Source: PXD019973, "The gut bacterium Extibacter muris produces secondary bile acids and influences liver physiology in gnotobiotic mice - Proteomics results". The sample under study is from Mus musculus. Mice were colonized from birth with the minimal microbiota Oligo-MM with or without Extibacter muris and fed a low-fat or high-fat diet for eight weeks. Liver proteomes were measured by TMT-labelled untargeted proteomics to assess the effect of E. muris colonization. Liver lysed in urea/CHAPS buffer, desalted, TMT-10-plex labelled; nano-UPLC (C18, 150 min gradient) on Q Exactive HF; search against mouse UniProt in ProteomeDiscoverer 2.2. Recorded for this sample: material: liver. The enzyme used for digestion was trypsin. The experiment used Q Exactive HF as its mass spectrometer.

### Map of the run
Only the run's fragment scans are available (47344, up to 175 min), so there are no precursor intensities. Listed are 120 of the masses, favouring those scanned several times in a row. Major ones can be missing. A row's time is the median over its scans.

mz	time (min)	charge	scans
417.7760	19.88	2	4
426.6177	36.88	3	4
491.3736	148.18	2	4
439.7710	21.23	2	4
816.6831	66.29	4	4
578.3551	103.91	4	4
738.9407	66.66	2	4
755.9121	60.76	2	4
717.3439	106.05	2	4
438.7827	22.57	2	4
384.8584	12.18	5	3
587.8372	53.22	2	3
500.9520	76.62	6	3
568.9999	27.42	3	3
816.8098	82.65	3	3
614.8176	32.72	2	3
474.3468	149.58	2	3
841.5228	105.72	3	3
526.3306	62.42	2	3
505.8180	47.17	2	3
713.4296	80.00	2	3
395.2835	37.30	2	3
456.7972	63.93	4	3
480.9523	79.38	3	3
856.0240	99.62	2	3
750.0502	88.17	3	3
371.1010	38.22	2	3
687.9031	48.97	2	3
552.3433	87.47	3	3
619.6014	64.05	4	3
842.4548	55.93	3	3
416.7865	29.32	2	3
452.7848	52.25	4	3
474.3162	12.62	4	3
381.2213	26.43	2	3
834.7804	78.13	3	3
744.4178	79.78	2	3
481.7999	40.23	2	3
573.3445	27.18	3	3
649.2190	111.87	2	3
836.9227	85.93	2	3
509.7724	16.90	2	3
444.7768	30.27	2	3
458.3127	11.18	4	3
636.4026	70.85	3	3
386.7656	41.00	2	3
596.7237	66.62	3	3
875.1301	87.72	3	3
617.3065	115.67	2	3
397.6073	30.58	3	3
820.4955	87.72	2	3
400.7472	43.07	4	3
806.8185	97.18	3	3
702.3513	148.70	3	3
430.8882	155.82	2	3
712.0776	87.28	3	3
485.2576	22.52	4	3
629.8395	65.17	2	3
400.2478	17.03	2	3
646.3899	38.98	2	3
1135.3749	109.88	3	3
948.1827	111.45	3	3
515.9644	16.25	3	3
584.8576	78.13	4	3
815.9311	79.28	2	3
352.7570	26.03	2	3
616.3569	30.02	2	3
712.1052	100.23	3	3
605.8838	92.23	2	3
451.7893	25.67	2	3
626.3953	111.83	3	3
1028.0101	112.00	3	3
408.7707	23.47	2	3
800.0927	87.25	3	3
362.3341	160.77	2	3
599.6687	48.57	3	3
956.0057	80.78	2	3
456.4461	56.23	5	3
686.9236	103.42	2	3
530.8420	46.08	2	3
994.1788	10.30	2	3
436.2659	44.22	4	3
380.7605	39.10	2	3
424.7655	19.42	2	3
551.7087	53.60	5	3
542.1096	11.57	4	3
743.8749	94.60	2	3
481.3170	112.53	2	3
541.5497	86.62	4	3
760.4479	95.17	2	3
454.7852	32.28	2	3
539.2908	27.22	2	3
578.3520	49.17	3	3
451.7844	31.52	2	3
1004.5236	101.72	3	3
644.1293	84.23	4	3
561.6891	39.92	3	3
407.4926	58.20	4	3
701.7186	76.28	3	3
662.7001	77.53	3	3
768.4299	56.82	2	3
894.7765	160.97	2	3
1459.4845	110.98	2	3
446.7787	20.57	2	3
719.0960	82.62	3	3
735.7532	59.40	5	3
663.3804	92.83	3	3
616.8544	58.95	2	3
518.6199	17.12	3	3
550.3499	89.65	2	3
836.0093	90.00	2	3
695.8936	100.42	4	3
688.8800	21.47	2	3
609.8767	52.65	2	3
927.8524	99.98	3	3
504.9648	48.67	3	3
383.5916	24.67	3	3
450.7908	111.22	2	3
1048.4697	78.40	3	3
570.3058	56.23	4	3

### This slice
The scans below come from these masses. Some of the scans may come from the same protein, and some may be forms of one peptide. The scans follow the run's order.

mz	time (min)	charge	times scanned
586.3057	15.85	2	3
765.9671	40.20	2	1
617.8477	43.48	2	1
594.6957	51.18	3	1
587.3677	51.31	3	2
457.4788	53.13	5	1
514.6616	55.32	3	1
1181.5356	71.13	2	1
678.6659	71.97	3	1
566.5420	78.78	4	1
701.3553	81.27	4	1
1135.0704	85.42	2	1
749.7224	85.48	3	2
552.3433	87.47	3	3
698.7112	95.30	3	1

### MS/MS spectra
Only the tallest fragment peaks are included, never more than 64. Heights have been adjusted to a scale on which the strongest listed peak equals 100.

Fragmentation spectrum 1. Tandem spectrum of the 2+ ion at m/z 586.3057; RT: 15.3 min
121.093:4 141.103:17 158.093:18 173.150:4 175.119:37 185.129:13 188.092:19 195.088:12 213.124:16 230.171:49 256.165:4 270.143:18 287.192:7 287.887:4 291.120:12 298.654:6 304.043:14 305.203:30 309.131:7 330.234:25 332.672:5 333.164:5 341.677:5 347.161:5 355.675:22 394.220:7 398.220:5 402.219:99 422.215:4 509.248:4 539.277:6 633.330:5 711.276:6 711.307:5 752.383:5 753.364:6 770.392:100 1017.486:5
Candidates, best first:
1. [+229.1629]-GN[+0.9840]HGNISSR (0.99)
Interpreted peaks:
175.119 y1
633.330 y6
770.392 y7
287.192 b1
402.219 b2
539.277 b3
298.654 b4++
355.675 b5++
158.093 y1-NH3
752.383 y7-H2O
753.364 y7-NH3
347.161 b5-NH3++
195.088 int HG
309.131 int HGN
422.215 int HGNI
230.171 cleaved tag

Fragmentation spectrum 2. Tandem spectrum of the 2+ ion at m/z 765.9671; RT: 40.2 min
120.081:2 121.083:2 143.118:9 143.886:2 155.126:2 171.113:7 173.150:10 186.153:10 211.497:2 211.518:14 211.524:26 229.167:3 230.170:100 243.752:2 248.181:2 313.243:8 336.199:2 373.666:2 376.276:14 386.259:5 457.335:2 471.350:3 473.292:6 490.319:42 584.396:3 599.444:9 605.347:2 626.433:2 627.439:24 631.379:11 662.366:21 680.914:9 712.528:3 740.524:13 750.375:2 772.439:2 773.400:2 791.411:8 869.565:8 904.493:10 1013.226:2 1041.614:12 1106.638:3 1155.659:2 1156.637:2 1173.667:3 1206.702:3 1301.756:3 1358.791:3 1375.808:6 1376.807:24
Candidates, best first:
1. AVVK[+229.1629]LEGDNK[+229.1629] (0.99)
Interpreted peaks:
376.276 y1
490.319 y2
605.347 y3
662.366 y4
791.411 y5
904.493 y6
631.379 y7++
680.914 y8++
171.113 b2
627.439 b4
740.524 b5
869.565 b6
1041.614 b8
1155.659 b9
473.292 y2-NH3
773.400 y5-H2O
143.118 a2
599.444 a4
712.528 a5
457.335 int VK[+229.1629]
471.350 int K[+229.1629]L
230.170 cleaved tag

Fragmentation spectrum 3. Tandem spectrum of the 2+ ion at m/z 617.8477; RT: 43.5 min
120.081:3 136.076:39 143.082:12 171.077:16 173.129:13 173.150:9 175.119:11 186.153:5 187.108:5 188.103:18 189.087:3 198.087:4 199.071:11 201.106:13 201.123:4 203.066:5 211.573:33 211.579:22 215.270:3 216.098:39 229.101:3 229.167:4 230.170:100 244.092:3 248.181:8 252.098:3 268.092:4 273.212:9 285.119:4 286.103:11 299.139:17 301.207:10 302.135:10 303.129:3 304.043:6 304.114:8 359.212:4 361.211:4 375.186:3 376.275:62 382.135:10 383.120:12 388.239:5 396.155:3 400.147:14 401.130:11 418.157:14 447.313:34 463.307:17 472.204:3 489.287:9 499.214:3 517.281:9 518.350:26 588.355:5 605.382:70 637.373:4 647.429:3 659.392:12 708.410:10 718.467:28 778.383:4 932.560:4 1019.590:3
Candidates, best first:
1. NTSDVISAAK[+229.1629] (0.99)
Interpreted peaks:
376.275 y1
447.313 y2
518.350 y3
605.382 y4
718.467 y5
932.560 y7
1019.590 y8
216.098 b2
303.129 b3
418.157 b4
588.355 y4-NH3
198.087 b2-H2O
199.071 b2-NH3
285.119 b3-H2O
286.103 b3-NH3
400.147 b4-H2O
401.130 b4-NH3
499.214 b5-H2O
188.103 a2
143.082 int AA
171.077 int TS-H2O
173.129 int IS-CO
189.087 int TS
201.123 int IS
203.066 int SD
302.135 int SDV
304.114 int TSD
230.170 cleaved tag

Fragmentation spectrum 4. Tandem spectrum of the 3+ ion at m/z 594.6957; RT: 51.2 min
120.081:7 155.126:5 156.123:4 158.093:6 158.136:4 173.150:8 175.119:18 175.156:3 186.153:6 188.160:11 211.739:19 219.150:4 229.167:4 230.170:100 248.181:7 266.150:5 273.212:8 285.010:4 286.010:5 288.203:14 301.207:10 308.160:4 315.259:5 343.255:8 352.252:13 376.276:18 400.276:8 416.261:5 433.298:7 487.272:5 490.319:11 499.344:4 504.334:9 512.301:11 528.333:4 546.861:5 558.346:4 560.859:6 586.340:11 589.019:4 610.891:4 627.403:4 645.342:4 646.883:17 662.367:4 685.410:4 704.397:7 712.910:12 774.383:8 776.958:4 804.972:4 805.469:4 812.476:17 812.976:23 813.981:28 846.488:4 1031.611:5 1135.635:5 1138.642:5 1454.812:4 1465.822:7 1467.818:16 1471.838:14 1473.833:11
Relative to scan 2, this peptide measures about 251.15 Da heavier. Recurring here: that scan's y1, y2 and y4.
Candidates, best first:
1. [+229.1629]-AVVK[+229.1629]LEGDNK[+229.1629] + a sodium ion in place of a proton (+21.982 Da) (site open) (0.90)
Interpreted peaks:
376.276 y1
490.319 y2
662.367 y4
301.207 b1
400.276 b2
499.344 b3
560.859 b6++
646.883 b8++
645.342 y4-NH3
273.212 a1
589.019 precursor-NH3+++
230.170 cleaved tag

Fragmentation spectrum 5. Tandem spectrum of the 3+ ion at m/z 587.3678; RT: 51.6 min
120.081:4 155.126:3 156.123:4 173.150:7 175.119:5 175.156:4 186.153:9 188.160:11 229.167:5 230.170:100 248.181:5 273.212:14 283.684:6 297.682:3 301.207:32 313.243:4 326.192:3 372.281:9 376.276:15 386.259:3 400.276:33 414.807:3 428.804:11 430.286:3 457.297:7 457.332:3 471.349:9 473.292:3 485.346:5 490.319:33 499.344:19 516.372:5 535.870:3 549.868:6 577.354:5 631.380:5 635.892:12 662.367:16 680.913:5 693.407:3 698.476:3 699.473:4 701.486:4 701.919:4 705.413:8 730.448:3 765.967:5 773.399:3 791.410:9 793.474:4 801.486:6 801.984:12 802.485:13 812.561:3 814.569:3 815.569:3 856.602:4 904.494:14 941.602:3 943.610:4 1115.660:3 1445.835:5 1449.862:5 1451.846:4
Relative to scan 2, this peptide measures about 229.16 Da heavier. Shared peaks include that scan's y1, y2, y4, y5, y6, y7++ and y8++. Shifted by that mass: scan 2's b2 to 400.276, b4 to 856.602.
Candidates, best first:
1. [+229.1629]-AVVK[+229.1629]LEGDNK[+229.1629] (0.99)
Interpreted peaks:
376.276 y1
490.319 y2
662.367 y4
791.410 y5
904.494 y6
631.380 y7++
680.913 y8++
730.448 y9++
301.207 b1
400.276 b2
499.344 b3
856.602 b4
428.804 b4++
485.346 b5++
549.868 b6++
635.892 b8++
473.292 y2-NH3
773.399 y5-H2O
273.212 a1
372.281 a2
471.349 a3
457.332 int VK[+229.1629]
230.170 cleaved tag

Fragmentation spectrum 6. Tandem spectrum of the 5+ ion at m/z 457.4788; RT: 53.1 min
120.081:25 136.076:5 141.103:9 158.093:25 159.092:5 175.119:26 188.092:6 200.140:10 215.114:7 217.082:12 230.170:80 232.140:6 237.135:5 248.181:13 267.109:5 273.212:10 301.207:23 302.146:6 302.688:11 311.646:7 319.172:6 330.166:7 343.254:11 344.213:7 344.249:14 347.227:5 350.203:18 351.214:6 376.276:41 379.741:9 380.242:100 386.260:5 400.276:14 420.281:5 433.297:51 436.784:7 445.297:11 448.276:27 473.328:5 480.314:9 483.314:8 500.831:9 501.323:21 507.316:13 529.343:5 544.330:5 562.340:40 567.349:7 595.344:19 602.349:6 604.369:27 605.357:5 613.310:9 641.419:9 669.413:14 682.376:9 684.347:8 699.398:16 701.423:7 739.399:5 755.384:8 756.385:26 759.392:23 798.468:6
Candidates, best first:
1. GK[+229.1629]DIK[+229.1629]GVSEIVHEGK[+229.1629] (0.99)
Interpreted peaks:
376.276 y1
433.297 y2
562.340 y3
699.398 y4
350.203 y4++
798.468 y5
500.831 b5++
529.343 b6++
544.330 y3-H2O
682.376 y4-NH3
330.166 int SEI
230.170 cleaved tag

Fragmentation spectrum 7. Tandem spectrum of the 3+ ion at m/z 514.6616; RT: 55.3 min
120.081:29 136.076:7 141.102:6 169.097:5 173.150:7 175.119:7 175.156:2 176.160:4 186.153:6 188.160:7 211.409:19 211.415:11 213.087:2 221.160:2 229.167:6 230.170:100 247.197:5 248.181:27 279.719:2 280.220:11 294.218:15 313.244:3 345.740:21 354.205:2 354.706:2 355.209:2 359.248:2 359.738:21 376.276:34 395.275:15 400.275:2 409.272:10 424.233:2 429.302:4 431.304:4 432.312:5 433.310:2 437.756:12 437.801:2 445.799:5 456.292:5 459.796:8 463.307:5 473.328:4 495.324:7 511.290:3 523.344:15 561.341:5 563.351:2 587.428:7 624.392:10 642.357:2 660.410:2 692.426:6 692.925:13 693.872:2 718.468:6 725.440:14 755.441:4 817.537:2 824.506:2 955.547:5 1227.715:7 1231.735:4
Candidates, best first:
1. [+229.1629]-K[+229.1629]MVTTFK[+229.1629] (0.99)
Interpreted peaks:
376.276 y1
523.344 y2
624.392 y3
725.440 y4
824.506 y5
955.547 y6
587.428 b1
294.218 b1++
718.468 b2
359.738 b2++
817.537 b3
409.272 b3++
459.796 b4++
359.248 y1-NH3
354.706 y4-NH3++
120.081 immonium F
230.170 cleaved tag

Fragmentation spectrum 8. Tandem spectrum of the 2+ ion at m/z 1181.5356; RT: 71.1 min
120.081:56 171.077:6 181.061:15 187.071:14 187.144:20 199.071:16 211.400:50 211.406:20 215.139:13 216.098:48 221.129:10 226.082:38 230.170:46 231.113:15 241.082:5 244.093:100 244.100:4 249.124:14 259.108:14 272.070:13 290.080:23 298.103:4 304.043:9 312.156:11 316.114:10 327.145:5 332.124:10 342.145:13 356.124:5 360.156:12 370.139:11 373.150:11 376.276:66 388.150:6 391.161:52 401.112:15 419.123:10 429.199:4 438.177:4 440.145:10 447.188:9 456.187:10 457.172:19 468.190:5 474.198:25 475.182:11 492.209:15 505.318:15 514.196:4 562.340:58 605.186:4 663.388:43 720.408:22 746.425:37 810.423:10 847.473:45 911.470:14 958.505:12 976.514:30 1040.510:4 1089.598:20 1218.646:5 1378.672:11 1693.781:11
Candidates, best first:
1. NEFTLGEEC[+57.0215]ELETM[+15.9949]TGEK[+229.1629] (0.99)
Interpreted peaks:
376.276 y1
505.318 y2
562.340 y3
663.388 y4
810.423 y5
911.470 y6
1040.510 y7
244.093 b2
391.161 b3
492.209 b4
746.425 y5-CH4SO
847.473 y6-CH4SO
976.514 y7-CH4SO
1089.598 y8-CH4SO
1218.646 y9-CH4SO
1378.672 y10-CH4SO
1693.781 y13-CH4SO
226.082 b2-H2O
373.150 b3-H2O
474.198 b4-H2O
475.182 b4-NH3
216.098 a2
187.071 int GE
187.144 int TL-CO
215.139 int TL
221.129 int FT-CO
231.113 int FT-H2O
249.124 int FT
272.070 int EC[+57.0215]-H2O
290.080 int EC[+57.0215]
298.103 int GEE-H2O
316.114 int GEE
401.112 int EEC[+57.0215]-H2O
419.123 int EEC[+57.0215]
429.199 int LGEE
120.081 immonium F
230.170 cleaved tag

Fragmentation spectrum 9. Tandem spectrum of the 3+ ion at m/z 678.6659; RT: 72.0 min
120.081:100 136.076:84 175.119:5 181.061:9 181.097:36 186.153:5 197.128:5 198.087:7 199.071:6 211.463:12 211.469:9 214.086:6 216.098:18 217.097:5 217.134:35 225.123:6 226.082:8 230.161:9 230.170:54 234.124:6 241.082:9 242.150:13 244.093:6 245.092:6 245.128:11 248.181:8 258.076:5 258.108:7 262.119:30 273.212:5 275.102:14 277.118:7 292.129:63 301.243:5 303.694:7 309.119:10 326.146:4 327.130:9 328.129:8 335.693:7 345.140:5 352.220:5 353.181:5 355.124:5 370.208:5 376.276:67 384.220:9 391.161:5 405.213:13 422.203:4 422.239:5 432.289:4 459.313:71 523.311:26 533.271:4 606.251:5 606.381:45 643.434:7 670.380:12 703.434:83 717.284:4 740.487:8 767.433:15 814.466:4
Candidates, best first:
1. YQLQSQENFEPFM[+15.9949]K[+229.1629] (0.99)
Interpreted peaks:
376.276 y1
523.311 y2
670.380 y3
335.693 y3++
767.433 y4
384.220 y4++
292.129 b2
405.213 b3
533.271 b4
459.313 y2-CH4SO
606.381 y3-CH4SO
303.694 y3-CH4SO++
703.434 y4-CH4SO
352.220 y4-CH4SO++
275.102 b2-NH3
327.130 int SQE-H2O
345.140 int SQE
370.208 int QLQ
391.161 int ENF
120.081 immonium F
136.076 immonium Y
230.170 cleaved tag

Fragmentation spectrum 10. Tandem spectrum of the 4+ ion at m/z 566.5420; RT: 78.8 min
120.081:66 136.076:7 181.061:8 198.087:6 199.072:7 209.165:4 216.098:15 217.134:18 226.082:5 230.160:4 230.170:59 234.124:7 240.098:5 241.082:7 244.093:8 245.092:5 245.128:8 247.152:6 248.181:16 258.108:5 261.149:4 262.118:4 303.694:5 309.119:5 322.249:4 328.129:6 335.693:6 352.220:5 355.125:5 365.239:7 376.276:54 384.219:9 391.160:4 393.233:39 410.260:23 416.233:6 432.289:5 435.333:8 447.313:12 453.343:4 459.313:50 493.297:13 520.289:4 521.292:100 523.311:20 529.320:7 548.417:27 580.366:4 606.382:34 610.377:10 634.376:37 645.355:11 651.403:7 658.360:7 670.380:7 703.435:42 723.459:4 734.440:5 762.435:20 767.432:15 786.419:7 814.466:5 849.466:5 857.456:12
Against scan 9, the neutral mass is about 229.16 Da heavier. Recurring here: scan 9's y1, y2, y3, y3++, y4 and y4++. Moved by the same mass: scan 9's b2 to 521.292, b3 to 634.376, b4 to 762.435.
Candidates, best first:
1. [+229.1629]-YQLQSQENFEPFM[+15.9949]K[+229.1629] (0.99)
Interpreted peaks:
376.276 y1
523.311 y2
670.380 y3
335.693 y3++
767.432 y4
384.219 y4++
393.233 b1
521.292 b2
634.376 b3
762.435 b4
849.466 b5
459.313 y2-CH4SO
303.694 y3-CH4SO++
703.435 y4-CH4SO
352.220 y4-CH4SO++
365.239 a1
493.297 a2
606.382 a3
734.440 a4
198.087 int QS-H2O
216.098 int QS
217.134 int PF-CO
226.082 int EN-H2O
234.124 int NF-CO
240.098 int QE-H2O
244.093 int EN
245.128 int PF
258.108 int QE
262.118 int NF
391.160 int ENF
120.081 immonium F
136.076 immonium Y
230.170 cleaved tag

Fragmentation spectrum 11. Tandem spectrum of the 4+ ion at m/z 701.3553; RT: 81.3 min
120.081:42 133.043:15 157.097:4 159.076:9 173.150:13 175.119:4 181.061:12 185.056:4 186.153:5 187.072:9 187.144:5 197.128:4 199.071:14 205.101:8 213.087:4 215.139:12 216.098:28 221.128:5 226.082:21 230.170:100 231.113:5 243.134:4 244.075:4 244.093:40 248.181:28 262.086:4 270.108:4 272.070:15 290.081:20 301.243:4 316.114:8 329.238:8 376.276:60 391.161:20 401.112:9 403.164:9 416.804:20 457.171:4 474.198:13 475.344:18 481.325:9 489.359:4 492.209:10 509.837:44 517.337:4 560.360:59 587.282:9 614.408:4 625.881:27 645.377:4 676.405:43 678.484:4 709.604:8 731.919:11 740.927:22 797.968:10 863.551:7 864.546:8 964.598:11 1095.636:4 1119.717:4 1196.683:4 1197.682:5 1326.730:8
Against scan 8, the neutral mass is about 440.34 Da heavier. Shared peaks include scan 8's b2, b3, b4 and y1.
Candidates, best first:
1. NEFTLGEEC[+57.0215]ELETMTGEK[+229.1629]VK[+229.1629] (0.99)
Interpreted peaks:
376.276 y1
475.344 y2
416.804 y3++
481.325 y4++
509.837 y5++
1119.717 y6
560.360 y6++
625.881 y7++
676.405 y8++
740.927 y9++
244.093 b2
391.161 b3
492.209 b4
731.919 y9-H2O++
226.082 b2-H2O
474.198 b4-H2O
587.282 b5-H2O
216.098 a2
159.076 int TG
187.072 int GE
187.144 int TL-CO
197.128 int TL-H2O
215.139 int TL
243.134 int EL
262.086 int EC[+57.0215]-CO
272.070 int EC[+57.0215]-H2O
290.081 int EC[+57.0215]
316.114 int GEE
403.164 int C[+57.0215]EL
645.377 int TGEK[+229.1629]
120.081 immonium F
133.043 immonium C(cam)
230.170 cleaved tag

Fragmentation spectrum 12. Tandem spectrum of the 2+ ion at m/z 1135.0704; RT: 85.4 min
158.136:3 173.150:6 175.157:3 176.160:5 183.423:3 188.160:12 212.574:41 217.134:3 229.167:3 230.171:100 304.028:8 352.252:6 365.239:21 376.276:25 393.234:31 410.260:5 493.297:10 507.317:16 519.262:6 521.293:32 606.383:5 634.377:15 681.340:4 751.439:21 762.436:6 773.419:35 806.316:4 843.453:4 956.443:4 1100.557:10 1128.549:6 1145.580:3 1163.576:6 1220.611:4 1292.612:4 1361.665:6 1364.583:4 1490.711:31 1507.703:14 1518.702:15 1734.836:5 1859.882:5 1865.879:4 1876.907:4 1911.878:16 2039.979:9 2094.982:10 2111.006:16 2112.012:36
Against scan 10, this peptide measures about 5.99 Da heavier. Shared peaks include that scan's b1, b2, b3, b4 and y1.
Candidates, best first:
1. [+229.1629]-YQLQSQENFEPFMK[+229.1629], carrying a sodium ion in place of a proton (+21.982 Da) at an undetermined site (0.90)
Interpreted peaks:
376.276 y1
507.317 y2
751.439 y4
1163.576 y7
1292.612 y8
1507.703 y10
1876.907 y13
393.234 b1
521.293 b2
634.377 b3
762.436 b4
1220.611 b8
1518.702 b10
1859.882 y13-NH3
365.239 a1
493.297 a2
606.383 a3
1490.711 a10
230.171 cleaved tag

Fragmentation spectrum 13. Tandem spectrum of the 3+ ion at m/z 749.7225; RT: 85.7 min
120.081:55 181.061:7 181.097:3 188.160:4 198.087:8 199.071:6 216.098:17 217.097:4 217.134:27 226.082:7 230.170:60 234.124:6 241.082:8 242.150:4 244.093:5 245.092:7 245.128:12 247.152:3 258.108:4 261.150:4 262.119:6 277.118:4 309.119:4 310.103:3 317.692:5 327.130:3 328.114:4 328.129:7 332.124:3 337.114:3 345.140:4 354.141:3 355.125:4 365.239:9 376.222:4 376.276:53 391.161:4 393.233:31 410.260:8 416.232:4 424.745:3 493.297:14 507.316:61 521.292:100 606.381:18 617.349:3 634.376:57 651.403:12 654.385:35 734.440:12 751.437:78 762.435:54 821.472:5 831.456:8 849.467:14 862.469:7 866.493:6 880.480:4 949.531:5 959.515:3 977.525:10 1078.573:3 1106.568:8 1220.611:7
Compared with scan 10, the neutral mass is about 15.99 Da lighter. The peaks in common include scan 10's b1, b2, b3, b4, b5 and y1. Moved by the same mass, divided by the ion's charge: scan 10's y2 to 507.316, y3 to 654.385, y4 to 751.437, y4++ to 376.222.
Candidates, best first:
1. [+229.1629]-YQLQSQENFEPFMK[+229.1629] (0.99)
Interpreted peaks:
376.276 y1
507.316 y2
654.385 y3
751.437 y4
376.222 y4++
880.480 y5
393.233 b1
521.292 b2
634.376 b3
762.435 b4
849.467 b5
977.525 b6
1106.568 b7
1220.611 b8
862.469 y5-H2O
617.349 b3-NH3
831.456 b5-H2O
959.515 b6-H2O
365.239 a1
493.297 a2
606.381 a3
734.440 a4
821.472 a5
949.531 a6
1078.573 a7
198.087 int QS-H2O
216.098 int QS
217.134 int PF-CO
226.082 int EN-H2O
234.124 int NF-CO
242.150 int QL
244.093 int EN
245.128 int PF
258.108 int QE
262.119 int NF
277.118 int FE
327.130 int SQE-H2O
345.140 int SQE
391.161 int ENF
120.081 immonium F
230.170 cleaved tag

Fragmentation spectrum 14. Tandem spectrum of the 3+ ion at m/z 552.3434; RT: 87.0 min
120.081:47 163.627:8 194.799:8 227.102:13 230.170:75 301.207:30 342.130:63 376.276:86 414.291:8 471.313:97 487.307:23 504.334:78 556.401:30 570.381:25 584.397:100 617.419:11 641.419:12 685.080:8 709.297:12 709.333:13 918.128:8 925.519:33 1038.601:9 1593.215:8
Candidates, best first:
1. [+229.1629]-AIGLPEDLIQK[+229.1629] (0.99)
Interpreted peaks:
376.276 y1
504.334 y2
617.419 y3
301.207 b1
414.291 b2
471.313 b3
584.397 b4
925.519 b7
1038.601 b8
487.307 y2-NH3
556.401 a4
227.102 int PE
342.130 int PED
230.170 cleaved tag

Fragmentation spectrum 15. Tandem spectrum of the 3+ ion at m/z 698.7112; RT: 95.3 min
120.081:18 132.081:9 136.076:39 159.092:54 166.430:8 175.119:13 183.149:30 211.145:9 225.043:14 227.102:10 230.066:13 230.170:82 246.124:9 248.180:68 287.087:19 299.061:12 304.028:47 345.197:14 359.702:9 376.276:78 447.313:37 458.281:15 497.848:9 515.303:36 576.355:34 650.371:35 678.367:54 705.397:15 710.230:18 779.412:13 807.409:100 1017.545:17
Candidates, best first:
1. [+229.1629]-DLGYEPLVSWEEAK[+229.1629] (0.99)
Interpreted peaks:
376.276 y1
447.313 y2
576.355 y3
705.397 y4
345.197 b1
458.281 b2
515.303 b3
678.367 b4
807.409 b5
1017.545 b7
650.371 a4
779.412 a5
183.149 int PL-CO
211.145 int PL
227.102 int EP
136.076 immonium Y
159.092 immonium W
230.170 cleaved tag

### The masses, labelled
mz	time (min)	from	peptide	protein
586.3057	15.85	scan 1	[+229.1629]-GN[+0.9840]HGNISSR	Acaa1b
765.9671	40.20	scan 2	AVVK[+229.1629]LEGDNK[+229.1629]	Fabp1
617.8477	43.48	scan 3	NTSDVISAAK[+229.1629]	Ctnna1
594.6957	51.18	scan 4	[+229.1629]-AVVK[+229.1629]LEGDNK[+229.1629] + a sodium ion in place of a proton (+21.982 Da) (site open)	Fabp1
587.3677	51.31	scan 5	[+229.1629]-AVVK[+229.1629]LEGDNK[+229.1629]	Fabp1
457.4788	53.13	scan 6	GK[+229.1629]DIK[+229.1629]GVSEIVHEGK[+229.1629]	Fabp1
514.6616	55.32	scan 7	[+229.1629]-K[+229.1629]MVTTFK[+229.1629]	Fabp1
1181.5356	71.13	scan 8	NEFTLGEEC[+57.0215]ELETM[+15.9949]TGEK[+229.1629]	Fabp1
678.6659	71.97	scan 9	YQLQSQENFEPFM[+15.9949]K[+229.1629]	Fabp1
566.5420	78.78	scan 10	[+229.1629]-YQLQSQENFEPFM[+15.9949]K[+229.1629]	Fabp1
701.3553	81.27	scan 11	NEFTLGEEC[+57.0215]ELETMTGEK[+229.1629]VK[+229.1629]	Fabp1
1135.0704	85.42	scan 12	[+229.1629]-YQLQSQENFEPFMK[+229.1629], carrying a sodium ion in place of a proton (+21.982 Da) at an undetermined site	Fabp1
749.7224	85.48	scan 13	[+229.1629]-YQLQSQENFEPFMK[+229.1629]	Fabp1
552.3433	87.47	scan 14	[+229.1629]-AIGLPEDLIQK[+229.1629]	Fabp1
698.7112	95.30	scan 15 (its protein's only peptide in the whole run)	[+229.1629]-DLGYEPLVSWEEAK[+229.1629]	Hsd3b4 (or a close relative) (rests on one peptide)

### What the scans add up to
- Scans 2, 4, 5, 6, 7, 8, 9, 10, 11, 12, 13 and 14: 7 peptides of Fatty acid-binding protein, liver (Fabp1, P12710). These scans cover residues 7-46 and 61-96 of its 127 residues.